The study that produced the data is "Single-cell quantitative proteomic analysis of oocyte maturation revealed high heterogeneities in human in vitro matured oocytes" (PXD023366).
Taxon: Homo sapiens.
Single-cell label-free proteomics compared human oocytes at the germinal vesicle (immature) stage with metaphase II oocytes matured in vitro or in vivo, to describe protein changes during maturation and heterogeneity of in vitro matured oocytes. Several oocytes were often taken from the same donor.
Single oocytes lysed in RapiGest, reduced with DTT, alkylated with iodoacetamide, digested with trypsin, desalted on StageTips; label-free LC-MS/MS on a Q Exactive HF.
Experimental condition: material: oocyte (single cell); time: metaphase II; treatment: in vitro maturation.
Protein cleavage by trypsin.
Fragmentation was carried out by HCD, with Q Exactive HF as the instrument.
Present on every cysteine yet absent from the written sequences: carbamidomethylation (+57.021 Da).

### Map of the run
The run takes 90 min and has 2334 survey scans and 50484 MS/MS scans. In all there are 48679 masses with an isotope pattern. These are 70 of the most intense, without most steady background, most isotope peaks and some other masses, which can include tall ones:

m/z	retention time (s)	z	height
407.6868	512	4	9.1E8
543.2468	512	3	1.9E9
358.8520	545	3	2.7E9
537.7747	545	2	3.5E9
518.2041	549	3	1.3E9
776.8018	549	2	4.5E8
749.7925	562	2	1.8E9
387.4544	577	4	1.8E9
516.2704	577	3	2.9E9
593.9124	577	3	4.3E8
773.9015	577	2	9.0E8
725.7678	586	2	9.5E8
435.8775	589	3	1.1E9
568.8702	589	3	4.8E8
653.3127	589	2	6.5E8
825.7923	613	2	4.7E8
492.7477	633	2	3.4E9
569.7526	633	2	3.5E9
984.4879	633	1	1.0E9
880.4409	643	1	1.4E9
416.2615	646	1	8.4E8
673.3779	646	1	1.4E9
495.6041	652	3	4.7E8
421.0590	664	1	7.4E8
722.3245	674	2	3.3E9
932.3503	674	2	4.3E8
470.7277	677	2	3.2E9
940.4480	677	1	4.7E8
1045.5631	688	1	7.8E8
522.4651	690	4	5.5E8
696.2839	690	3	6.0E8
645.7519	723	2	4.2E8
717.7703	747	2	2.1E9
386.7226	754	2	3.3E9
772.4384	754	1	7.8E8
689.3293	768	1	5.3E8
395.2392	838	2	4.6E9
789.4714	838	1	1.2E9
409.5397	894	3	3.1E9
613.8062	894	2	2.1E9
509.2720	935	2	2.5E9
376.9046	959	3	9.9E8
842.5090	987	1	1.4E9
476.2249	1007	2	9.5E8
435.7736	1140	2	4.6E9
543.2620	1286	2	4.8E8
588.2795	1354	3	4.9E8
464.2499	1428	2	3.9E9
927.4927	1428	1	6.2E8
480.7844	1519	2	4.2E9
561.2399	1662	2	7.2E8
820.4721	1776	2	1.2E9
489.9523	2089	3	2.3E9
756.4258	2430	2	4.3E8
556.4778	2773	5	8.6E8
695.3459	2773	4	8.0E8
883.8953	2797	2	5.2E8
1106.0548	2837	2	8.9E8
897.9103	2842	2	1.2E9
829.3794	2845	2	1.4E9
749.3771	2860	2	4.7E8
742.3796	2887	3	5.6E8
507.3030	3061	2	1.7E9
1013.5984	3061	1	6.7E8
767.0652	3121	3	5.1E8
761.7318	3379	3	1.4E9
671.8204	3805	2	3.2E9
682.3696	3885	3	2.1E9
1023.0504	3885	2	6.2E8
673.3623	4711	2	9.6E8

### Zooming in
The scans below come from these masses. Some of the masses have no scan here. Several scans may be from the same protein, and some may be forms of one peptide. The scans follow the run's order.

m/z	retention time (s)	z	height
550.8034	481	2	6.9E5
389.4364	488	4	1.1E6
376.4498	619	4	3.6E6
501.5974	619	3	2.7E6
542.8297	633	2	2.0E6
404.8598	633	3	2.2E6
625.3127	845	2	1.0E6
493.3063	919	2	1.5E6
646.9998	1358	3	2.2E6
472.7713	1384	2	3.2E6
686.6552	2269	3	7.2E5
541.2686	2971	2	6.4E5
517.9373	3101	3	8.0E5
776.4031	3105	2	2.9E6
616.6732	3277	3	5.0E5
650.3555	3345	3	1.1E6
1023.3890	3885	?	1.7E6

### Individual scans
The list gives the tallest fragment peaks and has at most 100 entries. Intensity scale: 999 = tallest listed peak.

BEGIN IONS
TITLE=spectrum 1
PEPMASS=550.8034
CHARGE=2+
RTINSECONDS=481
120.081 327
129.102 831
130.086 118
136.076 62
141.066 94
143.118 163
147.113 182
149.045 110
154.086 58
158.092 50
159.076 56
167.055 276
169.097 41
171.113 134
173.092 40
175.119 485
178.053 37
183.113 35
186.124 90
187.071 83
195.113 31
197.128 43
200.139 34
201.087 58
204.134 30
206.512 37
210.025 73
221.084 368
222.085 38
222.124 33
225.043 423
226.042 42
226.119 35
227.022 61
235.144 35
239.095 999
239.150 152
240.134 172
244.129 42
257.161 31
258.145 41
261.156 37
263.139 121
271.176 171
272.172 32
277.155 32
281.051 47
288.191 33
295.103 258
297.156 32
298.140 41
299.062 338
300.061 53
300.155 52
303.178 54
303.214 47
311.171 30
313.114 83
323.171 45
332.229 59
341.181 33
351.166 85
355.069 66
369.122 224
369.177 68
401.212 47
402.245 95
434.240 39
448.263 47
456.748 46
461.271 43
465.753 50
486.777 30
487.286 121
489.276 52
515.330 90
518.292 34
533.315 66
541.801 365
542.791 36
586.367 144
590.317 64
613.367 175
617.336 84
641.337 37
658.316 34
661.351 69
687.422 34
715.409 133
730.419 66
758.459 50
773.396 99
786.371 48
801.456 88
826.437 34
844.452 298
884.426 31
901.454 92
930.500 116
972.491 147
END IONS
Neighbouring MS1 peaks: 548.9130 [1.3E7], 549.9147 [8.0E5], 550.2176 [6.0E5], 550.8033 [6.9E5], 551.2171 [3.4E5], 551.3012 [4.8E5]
Fragment assignments: 175.119 is y1, 541.801 is precursor-H2O++, 143.118 is a2, 171.113 is b2, 930.500 is y8, 801.456 is y7, 617.336 is y5, 730.419 is y6, 489.276 is y4, 300.155 is b3, 158.092 is y1-NH3, 465.753 is y8++, 303.214 is y2, 456.748 is y8-H2O++
Assignment: AVEALQGEKR (0.90)
Source protein: Mitotic checkpoint serine/threonine-protein kinase BUB1 beta (BUB1B, O60566)
Likely interfering peptide: QKEEALVQR (2+), giving 257.161 is b2, 303.178 is y2, 402.245 is y3, 515.330 is y4, 586.367 is y5, 715.409 is y6, 844.452 is y7

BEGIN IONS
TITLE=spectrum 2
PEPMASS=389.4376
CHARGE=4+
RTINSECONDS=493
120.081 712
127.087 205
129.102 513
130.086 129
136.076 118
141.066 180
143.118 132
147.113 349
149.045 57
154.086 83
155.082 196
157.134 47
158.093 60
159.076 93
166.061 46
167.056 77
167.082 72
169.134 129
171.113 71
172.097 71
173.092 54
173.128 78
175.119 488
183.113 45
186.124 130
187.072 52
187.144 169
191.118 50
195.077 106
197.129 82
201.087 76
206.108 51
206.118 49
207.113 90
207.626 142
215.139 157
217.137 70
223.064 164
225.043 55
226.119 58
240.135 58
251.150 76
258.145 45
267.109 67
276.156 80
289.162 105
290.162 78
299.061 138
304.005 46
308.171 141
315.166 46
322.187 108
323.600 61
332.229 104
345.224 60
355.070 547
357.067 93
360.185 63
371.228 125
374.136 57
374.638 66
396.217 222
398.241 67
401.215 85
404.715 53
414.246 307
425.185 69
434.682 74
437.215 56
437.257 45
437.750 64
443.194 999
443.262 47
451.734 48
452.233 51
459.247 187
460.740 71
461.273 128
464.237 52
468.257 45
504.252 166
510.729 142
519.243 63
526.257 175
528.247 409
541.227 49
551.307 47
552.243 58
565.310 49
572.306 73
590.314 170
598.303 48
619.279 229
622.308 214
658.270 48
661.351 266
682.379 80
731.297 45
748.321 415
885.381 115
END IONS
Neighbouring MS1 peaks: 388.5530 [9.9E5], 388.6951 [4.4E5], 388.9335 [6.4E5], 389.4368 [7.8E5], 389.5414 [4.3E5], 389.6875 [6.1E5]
Fragment assignments: 443.194 is y7++, 175.119 is y1, 748.321 is y6, 528.247 is y9++, 308.171 is internal VAH, 186.124 is a2, 885.381 is y7, 401.215 is y3, 434.682 is y7-NH3++, 519.243 is y9-H2O++, 158.093 is y1-NH3, 598.303 is b6, 731.297 is y6-NH3
Assignment: NVGMPVAHMESPER picked at isotope +1 (0.60)
Source protein: Ankyrin repeat domain-containing protein 26 (ANKRD26, Q9UPS8), if the peptide is right

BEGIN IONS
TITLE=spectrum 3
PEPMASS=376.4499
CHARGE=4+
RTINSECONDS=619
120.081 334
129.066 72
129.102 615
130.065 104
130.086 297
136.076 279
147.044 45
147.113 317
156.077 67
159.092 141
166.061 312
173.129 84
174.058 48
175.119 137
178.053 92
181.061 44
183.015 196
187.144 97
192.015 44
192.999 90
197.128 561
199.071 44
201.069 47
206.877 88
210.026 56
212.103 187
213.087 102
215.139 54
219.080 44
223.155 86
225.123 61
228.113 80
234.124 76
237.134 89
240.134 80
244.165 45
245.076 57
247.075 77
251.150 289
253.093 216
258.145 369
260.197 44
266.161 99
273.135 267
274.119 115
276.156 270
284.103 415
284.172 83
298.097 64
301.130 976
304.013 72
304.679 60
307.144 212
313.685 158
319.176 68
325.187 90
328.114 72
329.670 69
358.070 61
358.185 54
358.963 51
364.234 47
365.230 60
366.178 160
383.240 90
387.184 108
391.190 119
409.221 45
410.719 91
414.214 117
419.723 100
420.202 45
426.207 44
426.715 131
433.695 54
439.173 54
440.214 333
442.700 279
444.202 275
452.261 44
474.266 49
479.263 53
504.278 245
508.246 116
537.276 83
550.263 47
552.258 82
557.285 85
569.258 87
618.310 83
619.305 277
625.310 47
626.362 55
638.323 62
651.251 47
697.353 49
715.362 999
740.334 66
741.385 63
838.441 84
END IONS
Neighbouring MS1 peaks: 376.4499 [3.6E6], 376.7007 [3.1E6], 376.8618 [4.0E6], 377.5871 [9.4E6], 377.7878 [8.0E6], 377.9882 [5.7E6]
Fragment assignments: 129.102 is y1-H2O, 147.113 is y1, 130.086 is y1-NH3, 313.685 is y5++, 159.092 is imm. W, 419.723 is y7++, 266.161 is y2-H2O, 410.719 is y7-H2O++, 383.240 is y3, 838.441 is y7, 284.172 is y2, 552.258 is b9-NH3++, 240.134 is b4++, 741.385 is y6, 365.230 is y3-H2O, 304.679 is y5-H2O++, 626.362 is y5, 479.263 is b4, 364.234 is b3, 426.207 is y10+++
Assignment: ILHDWPDDKVHK (0.90)
Source protein: Probable bifunctional dTTP/UTP pyrophosphatase/methyltransferase protein (ASMTL, O95671)

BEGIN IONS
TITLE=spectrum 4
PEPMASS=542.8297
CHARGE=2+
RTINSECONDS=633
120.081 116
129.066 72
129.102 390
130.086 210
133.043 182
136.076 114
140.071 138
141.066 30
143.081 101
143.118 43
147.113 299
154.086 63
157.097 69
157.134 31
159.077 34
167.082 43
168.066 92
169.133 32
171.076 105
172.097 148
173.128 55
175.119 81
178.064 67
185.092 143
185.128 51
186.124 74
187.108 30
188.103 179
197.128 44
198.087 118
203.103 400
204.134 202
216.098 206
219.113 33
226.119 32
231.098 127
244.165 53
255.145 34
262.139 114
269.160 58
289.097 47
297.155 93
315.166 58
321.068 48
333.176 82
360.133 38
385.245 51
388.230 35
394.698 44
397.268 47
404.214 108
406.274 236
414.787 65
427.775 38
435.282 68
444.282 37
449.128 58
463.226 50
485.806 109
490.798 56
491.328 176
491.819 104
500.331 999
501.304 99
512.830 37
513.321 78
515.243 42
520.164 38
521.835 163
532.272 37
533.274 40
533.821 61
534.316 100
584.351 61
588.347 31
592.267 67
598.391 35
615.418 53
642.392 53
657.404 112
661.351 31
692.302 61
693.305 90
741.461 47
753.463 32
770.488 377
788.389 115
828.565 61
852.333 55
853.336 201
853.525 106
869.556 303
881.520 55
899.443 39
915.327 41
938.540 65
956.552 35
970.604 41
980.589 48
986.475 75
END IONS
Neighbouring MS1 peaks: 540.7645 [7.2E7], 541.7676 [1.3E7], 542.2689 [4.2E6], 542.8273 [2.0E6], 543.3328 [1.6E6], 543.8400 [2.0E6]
Fragment assignments: 129.102 is y1-H2O, 770.488 is y7, 869.556 is y8, 147.113 is y1, 130.086 is y1-NH3, 216.098 is b2, 204.134 is y2, 188.103 is a2, 198.087 is b2-H2O, 657.404 is y6, 485.806 is y9++, 853.525 is a8, 534.316 is precursor-NH3++, 501.304 is y5, 297.155 is b3-H2O, 186.124 is y2-H2O, 435.282 is y8++, 938.540 is b9, 533.821 is precursor-H2O++, 584.351 is b5, 315.166 is b3, 881.520 is b8, 970.604 is y9, 753.463 is y7-NH3, 187.108 is y2-NH3
Assignment: NTVLRPSLGK (0.99)
Source protein: Wee1-like protein kinase 2 (WEE2, P0C1S8)

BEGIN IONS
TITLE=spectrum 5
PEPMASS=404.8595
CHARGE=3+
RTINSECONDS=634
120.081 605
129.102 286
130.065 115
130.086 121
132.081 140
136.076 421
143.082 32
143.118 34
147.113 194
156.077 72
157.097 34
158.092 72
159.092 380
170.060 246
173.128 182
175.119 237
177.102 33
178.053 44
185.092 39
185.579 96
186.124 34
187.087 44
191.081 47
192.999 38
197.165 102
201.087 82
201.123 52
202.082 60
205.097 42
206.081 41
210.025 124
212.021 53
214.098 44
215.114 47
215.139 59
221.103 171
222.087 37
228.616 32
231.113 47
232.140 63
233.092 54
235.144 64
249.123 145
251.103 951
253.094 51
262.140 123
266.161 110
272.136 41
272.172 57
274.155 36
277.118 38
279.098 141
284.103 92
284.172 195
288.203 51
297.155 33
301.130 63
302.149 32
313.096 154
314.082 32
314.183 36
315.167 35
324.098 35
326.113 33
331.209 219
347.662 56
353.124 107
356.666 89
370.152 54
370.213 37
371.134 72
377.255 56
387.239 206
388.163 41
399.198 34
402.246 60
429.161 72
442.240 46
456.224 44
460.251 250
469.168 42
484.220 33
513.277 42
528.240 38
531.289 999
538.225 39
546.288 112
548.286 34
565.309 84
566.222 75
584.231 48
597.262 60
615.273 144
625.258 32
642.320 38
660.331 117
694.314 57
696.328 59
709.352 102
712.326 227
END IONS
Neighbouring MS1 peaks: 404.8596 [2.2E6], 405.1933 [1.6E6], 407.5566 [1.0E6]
Fragment assignments: 159.092 is imm. W, 129.102 is y1-H2O, 712.326 is y6, 284.172 is y2, 147.113 is y1, 615.273 is y5, 130.086 is y1-NH3, 266.161 is y2-H2O, 284.103 is b2-NH3, 356.666 is y6++, 371.134 is b3-NH3, 301.130 is b2, 597.262 is y5-H2O, 694.314 is y6-H2O, 347.662 is y6-H2O++, 370.152 is b3-H2O, 388.163 is b3, 528.240 is y4, 399.198 is y3, 484.220 is b4-NH3
Assignment: WNSLPSEN(+0.98)HK (0.99)
Source protein: Mitochondrial import receptor subunit TOM34 (TOMM34, Q15785)

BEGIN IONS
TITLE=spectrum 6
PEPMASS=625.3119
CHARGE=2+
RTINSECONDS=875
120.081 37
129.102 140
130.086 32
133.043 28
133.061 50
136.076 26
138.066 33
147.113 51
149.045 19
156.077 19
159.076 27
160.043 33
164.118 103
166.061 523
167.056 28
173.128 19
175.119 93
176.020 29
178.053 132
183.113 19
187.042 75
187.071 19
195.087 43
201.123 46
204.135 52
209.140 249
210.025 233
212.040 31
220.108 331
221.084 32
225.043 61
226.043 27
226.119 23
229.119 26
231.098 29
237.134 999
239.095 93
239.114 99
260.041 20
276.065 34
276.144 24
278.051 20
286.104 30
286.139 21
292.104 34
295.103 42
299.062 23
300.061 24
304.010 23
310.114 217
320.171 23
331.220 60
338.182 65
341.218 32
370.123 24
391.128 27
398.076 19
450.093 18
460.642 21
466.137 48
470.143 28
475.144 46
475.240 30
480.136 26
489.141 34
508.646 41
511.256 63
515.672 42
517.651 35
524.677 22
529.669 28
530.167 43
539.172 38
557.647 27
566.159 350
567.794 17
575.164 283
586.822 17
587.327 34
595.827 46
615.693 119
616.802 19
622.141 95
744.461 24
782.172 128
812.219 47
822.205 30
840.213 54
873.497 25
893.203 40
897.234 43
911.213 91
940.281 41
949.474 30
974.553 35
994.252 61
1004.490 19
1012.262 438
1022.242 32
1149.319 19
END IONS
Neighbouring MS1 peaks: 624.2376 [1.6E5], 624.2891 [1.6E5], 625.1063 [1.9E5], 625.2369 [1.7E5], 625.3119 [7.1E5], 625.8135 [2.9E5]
Fragment assignments: 129.102 is y1-H2O, 204.135 is y2, 147.113 is y1, 974.553 is y9, 276.065 is b2, 130.086 is y1-NH3, 133.043 is imm. C(cam), 873.497 is y8, 744.461 is y7, 567.794 is y10++
Assignment: DCTEALKLDGK (0.90)
Source protein: Mitochondrial import receptor subunit TOM34 (TOMM34, Q15785)

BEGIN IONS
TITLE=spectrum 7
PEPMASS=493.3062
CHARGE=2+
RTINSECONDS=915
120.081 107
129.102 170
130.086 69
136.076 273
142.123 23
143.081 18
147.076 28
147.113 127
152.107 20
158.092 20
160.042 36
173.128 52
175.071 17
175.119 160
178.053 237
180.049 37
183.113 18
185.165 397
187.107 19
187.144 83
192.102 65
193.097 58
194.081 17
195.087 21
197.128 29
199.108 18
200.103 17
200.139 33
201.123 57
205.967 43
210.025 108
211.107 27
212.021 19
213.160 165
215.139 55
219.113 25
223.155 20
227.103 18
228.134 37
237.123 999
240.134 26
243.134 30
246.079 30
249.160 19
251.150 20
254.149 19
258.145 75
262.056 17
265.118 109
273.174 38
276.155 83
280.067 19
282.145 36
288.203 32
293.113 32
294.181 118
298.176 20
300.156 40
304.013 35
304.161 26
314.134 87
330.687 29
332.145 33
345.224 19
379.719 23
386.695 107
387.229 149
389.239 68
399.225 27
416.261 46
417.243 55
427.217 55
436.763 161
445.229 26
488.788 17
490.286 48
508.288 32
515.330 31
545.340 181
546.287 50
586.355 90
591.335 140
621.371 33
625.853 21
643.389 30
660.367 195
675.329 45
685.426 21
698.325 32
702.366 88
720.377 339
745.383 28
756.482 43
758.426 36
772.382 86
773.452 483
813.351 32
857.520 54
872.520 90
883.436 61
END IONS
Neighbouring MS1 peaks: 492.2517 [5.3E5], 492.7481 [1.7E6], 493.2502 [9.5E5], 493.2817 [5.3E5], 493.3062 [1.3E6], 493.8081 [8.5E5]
Fragment assignments: 773.452 is y6, 185.165 is a2, 660.367 is y5, 545.340 is y4, 213.160 is b2, 436.763 is y7++, 175.119 is y1, 387.229 is y6++, 872.520 is y7, 417.243 is y3, 273.174 is y4++, 330.687 is y5++, 304.161 is y2, 158.092 is y1-NH3
Assignment: IVLDKLER (0.99)
Source protein: GTP cyclohydrolase 1 feedback regulatory protein (GCHFR, P30047)
Likely interfering peptide: TYETTLEK (2+), giving 147.113 is y1, 265.118 is b2, 276.155 is y2, 389.239 is y3, 490.286 is y4, 591.335 is y5, 720.377 is y6, 883.436 is y7

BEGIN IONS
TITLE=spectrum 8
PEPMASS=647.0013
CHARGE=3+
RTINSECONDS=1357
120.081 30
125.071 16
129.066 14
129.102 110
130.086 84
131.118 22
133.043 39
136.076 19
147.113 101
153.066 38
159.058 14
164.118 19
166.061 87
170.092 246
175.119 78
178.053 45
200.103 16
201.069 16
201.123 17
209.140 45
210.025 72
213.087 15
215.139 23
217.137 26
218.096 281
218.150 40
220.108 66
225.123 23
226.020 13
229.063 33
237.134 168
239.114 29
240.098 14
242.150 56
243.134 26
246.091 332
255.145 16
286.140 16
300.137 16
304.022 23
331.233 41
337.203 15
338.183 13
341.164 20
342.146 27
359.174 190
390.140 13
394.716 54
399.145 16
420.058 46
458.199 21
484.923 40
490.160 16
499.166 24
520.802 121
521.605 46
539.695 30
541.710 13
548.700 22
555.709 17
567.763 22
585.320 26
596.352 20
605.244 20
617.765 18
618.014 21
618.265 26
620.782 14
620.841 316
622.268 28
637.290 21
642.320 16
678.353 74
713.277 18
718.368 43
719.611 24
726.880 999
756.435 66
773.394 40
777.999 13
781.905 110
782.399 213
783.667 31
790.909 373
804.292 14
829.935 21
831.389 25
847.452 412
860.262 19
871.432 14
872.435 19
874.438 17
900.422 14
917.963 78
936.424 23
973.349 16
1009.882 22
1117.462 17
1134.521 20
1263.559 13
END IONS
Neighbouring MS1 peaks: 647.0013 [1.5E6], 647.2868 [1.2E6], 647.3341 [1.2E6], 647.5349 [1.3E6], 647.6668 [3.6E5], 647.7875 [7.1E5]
Fragment assignments: 726.880 is y14++, 847.452 is y16++, 790.909 is y15++, 246.091 is b2, 620.841 is y12++, 218.096 is a2, 782.399 is y15-NH3++, 359.174 is b3, 520.802 is y10++, 781.905 is y15-H2O++, 175.119 is y1, 678.353 is y13++, 756.435 is y8, 242.150 is internal IQ, 718.368 is y14-NH3++, 229.063 is b2-NH3, 342.146 is b3-NH3, 585.320 is y11++, 341.164 is b3-H2O, 213.087 is internal PD
Assignment: NMIQPDAEQRPSAAALAR (0.99)
Source protein: Wee1-like protein kinase 2 (WEE2, P0C1S8)

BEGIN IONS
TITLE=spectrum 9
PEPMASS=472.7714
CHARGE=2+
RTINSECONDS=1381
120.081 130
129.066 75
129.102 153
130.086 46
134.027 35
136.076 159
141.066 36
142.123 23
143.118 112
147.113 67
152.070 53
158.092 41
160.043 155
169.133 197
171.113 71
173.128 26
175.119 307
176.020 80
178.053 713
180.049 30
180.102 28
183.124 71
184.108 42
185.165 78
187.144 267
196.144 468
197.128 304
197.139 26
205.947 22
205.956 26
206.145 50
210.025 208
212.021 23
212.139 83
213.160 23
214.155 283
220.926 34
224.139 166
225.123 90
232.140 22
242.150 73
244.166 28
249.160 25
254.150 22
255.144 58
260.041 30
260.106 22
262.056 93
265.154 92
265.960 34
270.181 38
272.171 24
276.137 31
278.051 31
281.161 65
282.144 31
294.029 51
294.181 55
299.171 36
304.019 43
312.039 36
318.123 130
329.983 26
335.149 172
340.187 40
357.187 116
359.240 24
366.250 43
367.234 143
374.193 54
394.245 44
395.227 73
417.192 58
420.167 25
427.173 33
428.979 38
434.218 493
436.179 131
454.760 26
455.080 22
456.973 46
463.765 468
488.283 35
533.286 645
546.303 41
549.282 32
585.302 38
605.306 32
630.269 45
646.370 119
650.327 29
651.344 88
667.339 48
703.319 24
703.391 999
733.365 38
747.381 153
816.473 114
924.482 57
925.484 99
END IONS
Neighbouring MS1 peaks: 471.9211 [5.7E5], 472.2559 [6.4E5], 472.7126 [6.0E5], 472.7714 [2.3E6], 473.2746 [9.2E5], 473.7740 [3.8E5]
Fragment assignments: 703.391 is y6, 533.286 is y4, 434.218 is y3, 463.765 is precursor-H2O++, 175.119 is y1, 214.155 is a2, 335.149 is y2, 224.139 is b2-H2O, 318.123 is y2-NH3, 646.370 is y5, 816.473 is y7, 143.118 is internal LG-CO, 225.123 is b2-NH3, 185.165 is internal LV-CO, 395.227 is b4-NH3, 242.150 is b2, 171.113 is internal LG, 281.161 is b3-H2O, 417.192 is y3-NH3, 394.245 is b4-H2O, 158.092 is y1-NH3, 270.181 is internal GLV, 299.171 is b3, 282.144 is b3-NH3, 213.160 is internal LV, 260.106 is internal VC
Assignment: QLGLVVCR (0.99)
Source protein: U6 snRNA-associated Sm-like protein LSm7 (LSM7, Q9UK45)

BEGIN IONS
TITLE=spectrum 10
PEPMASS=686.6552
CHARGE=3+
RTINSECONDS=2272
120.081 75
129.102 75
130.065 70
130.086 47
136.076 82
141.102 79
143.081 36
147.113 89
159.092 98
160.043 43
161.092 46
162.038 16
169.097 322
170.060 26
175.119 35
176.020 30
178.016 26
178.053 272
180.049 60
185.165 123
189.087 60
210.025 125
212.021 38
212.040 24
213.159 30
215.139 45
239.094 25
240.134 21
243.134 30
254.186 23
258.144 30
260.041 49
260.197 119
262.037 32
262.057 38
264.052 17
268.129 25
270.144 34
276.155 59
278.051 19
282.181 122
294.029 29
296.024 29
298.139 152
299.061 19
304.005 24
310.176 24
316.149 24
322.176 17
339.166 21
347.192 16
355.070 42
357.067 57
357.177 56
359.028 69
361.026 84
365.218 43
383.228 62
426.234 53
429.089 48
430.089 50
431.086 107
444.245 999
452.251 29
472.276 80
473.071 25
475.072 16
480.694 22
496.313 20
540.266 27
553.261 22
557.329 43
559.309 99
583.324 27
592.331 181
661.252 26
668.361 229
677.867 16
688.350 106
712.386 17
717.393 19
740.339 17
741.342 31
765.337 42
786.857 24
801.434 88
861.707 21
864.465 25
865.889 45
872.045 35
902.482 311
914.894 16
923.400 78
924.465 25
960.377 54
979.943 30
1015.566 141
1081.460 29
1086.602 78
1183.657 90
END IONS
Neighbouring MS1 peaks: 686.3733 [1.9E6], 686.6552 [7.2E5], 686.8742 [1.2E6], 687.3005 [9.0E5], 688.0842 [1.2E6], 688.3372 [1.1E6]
Fragment assignments: 185.165 is a2, 147.113 is y1, 136.076 is imm. Y, 923.400 is y15++, 129.102 is y1-H2O, 130.086 is y1-NH3, 865.889 is y14++, 765.337 is y6, 979.943 is y16++, 213.159 is b2, 268.129 is y4-H2O++, 786.857 is y12++, 310.176 is y2, 553.261 is y4, 914.894 is y15-NH3++
Assignment: VLDGTIEYMRDPDDQYK (0.90)
Source protein: U6 snRNA-associated Sm-like protein LSm7 (LSM7, Q9UK45)

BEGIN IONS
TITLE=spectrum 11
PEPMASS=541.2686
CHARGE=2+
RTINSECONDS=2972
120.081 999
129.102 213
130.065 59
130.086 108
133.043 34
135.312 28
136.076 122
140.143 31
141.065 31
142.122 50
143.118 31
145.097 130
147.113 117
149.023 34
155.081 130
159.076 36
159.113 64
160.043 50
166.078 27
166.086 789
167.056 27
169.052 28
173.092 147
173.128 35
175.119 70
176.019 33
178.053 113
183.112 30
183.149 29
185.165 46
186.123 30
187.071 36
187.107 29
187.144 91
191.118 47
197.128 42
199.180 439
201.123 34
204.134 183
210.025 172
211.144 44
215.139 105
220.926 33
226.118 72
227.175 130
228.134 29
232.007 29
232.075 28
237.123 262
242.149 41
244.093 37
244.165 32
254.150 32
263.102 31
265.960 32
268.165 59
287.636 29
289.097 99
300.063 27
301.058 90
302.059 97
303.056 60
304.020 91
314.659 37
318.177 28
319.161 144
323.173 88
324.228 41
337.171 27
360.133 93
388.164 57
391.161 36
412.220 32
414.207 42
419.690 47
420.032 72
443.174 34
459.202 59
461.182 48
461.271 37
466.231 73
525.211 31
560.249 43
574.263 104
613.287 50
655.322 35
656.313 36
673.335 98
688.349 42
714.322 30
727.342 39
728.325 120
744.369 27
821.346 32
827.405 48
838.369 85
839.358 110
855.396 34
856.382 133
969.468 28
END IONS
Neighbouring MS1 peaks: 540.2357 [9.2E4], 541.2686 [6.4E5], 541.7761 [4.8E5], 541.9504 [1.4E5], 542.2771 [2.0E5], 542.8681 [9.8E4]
Fragment assignments: 120.081 is imm. F, 166.086 is y1, 237.123 is y2, 215.139 is b2, 574.263 is b5, 673.335 is b6, 360.133 is internal ACQ, 187.144 is a2, 268.165 is b3-H2O, 459.202 is internal ACQV, 388.164 is internal CQV, 827.405 is b8-H2O, 461.182 is internal TACQ, 197.128 is b2-H2O, 727.342 is b7-NH3, 656.313 is b6-NH3, 655.322 is b6-H2O, 133.043 is imm. C(cam), 744.369 is b7
Assignment: LTACQVATAF (0.99)
Source protein: Probable bifunctional dTTP/UTP pyrophosphatase/methyltransferase protein (ASMTL, O95671)

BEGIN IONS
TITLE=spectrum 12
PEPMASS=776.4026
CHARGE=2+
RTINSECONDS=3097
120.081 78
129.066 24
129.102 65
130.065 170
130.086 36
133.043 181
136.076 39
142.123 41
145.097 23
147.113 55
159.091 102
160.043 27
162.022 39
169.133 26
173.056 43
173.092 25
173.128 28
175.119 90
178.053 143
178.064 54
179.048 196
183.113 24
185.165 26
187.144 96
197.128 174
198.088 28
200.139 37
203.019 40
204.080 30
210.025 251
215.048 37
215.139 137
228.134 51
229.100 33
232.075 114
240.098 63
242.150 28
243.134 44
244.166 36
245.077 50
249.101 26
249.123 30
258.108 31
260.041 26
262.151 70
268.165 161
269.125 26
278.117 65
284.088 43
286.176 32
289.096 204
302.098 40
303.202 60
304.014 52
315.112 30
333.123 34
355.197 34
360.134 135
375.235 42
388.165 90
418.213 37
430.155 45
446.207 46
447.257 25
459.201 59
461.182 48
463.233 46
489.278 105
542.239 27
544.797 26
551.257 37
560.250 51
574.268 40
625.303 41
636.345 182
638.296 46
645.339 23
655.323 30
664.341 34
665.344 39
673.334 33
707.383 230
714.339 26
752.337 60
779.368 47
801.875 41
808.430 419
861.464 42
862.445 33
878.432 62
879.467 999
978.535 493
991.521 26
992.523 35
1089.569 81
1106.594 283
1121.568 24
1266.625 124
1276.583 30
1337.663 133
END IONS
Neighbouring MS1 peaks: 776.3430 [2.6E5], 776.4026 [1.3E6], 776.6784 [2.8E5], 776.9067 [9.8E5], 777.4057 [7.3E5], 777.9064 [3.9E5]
Relative to scan 11, this peptide measures about 470.27 Da heavier. The peaks in common include scan 11's b2, b5 and b6. Shifted by that mass: scan 11's y1 to 636.345 (y5 here), y2 to 707.383 (y6 here).
Fragment assignments: 879.467 is y8, 978.535 is y9, 808.430 is y7, 1106.594 is y10, 707.383 is y6, 289.096 is internal CQ, 636.345 is y5, 133.043 is imm. C(cam), 197.128 is b2-H2O, 268.165 is b3-H2O, 215.139 is b2, 360.134 is internal ACQ, 1337.663 is y12, 1266.625 is y11, 232.075 is internal AC, 489.278 is y4, 187.144 is a2, 175.119 is y1, 388.165 is internal CQV, 1089.569 is y10-NH3, 120.081 is imm. F, 262.151 is y2, 459.201 is internal ACQV, 228.134 is internal QV, 461.182 is internal TACQ, 446.207 is b4, 861.464 is y8-H2O, 375.235 is y3, 625.303 is y11-NH3++, 574.268 is b5, 200.139 is internal QV-CO, 418.213 is a4, 333.123 is internal TAC, 862.445 is y8-NH3, 673.334 is b6, 286.176 is b3, 655.323 is b6-H2O, 204.080 is internal AC-CO, 315.112 is internal TAC-H2O, 544.797 is y10-H2O++, 173.092 is internal TA, 645.339 is a6, 145.097 is internal TA-CO
Assignment: LTACQVATAFNLSR (0.99)
Source protein: Probable bifunctional dTTP/UTP pyrophosphatase/methyltransferase protein (ASMTL, O95671)

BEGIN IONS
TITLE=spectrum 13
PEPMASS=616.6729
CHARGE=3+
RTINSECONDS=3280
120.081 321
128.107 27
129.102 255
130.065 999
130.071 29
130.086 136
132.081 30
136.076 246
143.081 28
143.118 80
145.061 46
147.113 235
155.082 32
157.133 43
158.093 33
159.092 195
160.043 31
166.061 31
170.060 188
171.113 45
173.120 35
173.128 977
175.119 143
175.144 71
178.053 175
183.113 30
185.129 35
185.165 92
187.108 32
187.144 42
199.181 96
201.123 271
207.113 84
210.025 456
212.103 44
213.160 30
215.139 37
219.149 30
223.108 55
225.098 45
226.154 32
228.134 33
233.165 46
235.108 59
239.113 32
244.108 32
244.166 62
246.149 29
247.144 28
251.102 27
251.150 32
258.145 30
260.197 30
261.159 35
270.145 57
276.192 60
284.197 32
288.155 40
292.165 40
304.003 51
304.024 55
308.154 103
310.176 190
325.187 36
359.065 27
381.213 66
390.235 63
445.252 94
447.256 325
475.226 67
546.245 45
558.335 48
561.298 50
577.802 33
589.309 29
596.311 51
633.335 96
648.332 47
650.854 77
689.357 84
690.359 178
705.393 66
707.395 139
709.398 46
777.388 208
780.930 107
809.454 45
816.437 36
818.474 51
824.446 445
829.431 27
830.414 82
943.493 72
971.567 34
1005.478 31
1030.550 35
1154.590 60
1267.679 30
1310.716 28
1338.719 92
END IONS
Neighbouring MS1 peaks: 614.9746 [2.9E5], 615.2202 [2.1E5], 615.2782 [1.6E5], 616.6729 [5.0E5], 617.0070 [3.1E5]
Fragment assignments: 173.128 is a2, 824.446 is y14++, 120.081 is imm. F, 201.123 is b2, 129.102 is y1-H2O, 136.076 is imm. Y, 147.113 is y1, 310.176 is y2, 707.395 is y12++, 130.086 is y1-NH3, 780.930 is y13++, 650.854 is y11++, 381.213 is y3, 705.393 is y6, 270.145 is b3-H2O, 818.474 is y7, 288.155 is b3, 292.165 is y2-H2O, 325.187 is internal LPN, 183.113 is b2-H2O
Assignment: SLSFLNRPDLPNLAYK (0.99)
Source protein: Palmitoyl-protein thioesterase ABHD10, mitochondrial (ABHD10, Q9NUJ1)

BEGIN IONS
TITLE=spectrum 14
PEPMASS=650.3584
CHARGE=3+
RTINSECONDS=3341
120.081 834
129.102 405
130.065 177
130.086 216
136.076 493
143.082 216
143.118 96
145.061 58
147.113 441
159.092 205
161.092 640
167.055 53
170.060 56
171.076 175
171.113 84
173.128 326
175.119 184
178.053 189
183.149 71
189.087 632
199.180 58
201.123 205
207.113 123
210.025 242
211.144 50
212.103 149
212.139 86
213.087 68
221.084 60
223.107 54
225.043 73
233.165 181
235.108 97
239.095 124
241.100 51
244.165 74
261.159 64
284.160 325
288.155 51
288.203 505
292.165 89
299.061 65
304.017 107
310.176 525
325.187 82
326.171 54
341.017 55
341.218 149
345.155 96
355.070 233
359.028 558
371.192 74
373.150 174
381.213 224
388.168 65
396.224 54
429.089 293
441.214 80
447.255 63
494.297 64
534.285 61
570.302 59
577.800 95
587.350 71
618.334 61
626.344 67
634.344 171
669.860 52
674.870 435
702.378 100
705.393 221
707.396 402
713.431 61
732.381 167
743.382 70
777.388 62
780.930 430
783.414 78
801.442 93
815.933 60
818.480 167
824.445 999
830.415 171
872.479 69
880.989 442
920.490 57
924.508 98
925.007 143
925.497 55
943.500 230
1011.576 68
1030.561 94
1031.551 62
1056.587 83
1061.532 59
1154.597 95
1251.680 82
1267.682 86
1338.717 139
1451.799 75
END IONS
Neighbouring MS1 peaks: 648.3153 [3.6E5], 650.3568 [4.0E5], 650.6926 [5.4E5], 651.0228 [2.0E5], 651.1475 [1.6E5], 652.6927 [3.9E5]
Compared with scan 13, the neutral mass is about 101.06 Da heavier. The peaks in common include scan 13's y1, y2, y3, y6, y7, y12++, y13++ and y14++.
Fragment assignments: 824.445 is y14++, 120.081 is imm. F, 161.092 is a2, 189.087 is b2, 310.176 is y2, 136.076 is imm. Y, 880.989 is y15++, 147.113 is y1, 780.930 is y13++, 129.102 is y1-H2O, 707.396 is y12++, 173.128 is internal SL-CO, 284.160 is b3-H2O, 381.213 is y3, 705.393 is y6, 130.086 is y1-NH3, 201.123 is internal SL, 233.165 is internal FL-CO, 171.076 is b2-H2O, 818.480 is y7, 212.103 is internal PN, 925.007 is y16++ iso1, 207.113 is internal SF-CO, 924.508 is y16++, 235.108 is internal SF, 1030.561 is y9, 292.165 is y2-H2O, 325.187 is internal LPN, 371.192 is b4-H2O, 183.149 is internal LP-CO, 872.479 is y15-NH3++, 213.087 is internal PD, 494.297 is y4, 261.159 is internal FL, 815.933 is y14-NH3++, 396.224 is internal PNLA, 326.171 is internal PDL, 288.155 is internal SLS, 211.144 is internal LP
Assignment: TSLSFLNRPDLPNLAYK (0.99)
Source protein: Palmitoyl-protein thioesterase ABHD10, mitochondrial (ABHD10, Q9NUJ1)

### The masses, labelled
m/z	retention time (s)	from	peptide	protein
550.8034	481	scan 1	AVEALQGEKR	BUB1B
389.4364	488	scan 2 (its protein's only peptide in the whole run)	NVGMPVAHMESPER picked at isotope +1 (uncertain)	ANKRD26, if the peptide is right (rests on one peptide)
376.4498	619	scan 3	ILHDWPDDKVHK	ASMTL
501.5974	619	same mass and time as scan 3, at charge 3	ILHDWPDDKVHK	ASMTL
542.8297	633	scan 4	NTVLRPSLGK	WEE2
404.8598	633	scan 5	WNSLPSEN(+0.98)HK	TOMM34
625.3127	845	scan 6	DCTEALKLDGK	TOMM34
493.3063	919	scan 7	IVLDKLER	GCHFR
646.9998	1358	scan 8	NMIQPDAEQRPSAAALAR	WEE2
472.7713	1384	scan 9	QLGLVVCR	LSM7
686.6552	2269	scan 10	VLDGTIEYMRDPDDQYK	LSM7
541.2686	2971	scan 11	LTACQVATAF	ASMTL
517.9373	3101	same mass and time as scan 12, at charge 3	LTACQVATAFNLSR	ASMTL
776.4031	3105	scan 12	LTACQVATAFNLSR	ASMTL
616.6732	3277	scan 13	SLSFLNRPDLPNLAYK	ABHD10
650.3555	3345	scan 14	TSLSFLNRPDLPNLAYK	ABHD10
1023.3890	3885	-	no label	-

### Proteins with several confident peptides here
- Scans 3, 11 and 12: 3 peptides of Probable bifunctional dTTP/UTP pyrophosphatase/methyltransferase protein (ASMTL, O95671). These scans cover residues 438-451 and 526-537 of its 621 residues.
- Scans 4 and 8: 2 peptides of Wee1-like protein kinase 2 (WEE2, P0C1S8). These scans cover residues 465-492 of its 567 residues.
- Scans 5 and 6: 2 peptides of Mitochondrial import receptor subunit TOM34 (TOMM34, Q15785). These scans cover residues 158-167 and 249-259 of its 309 residues.
- Scans 9 and 10: 2 peptides of U6 snRNA-associated Sm-like protein LSm7 (LSM7, Q9UK45). These scans cover residues 47-63 and 70-77 of its 103 residues.
- Scans 13 and 14: 2 peptides of Palmitoyl-protein thioesterase ABHD10, mitochondrial (ABHD10, Q9NUJ1). These scans cover residues 53-69 of its 306 residues.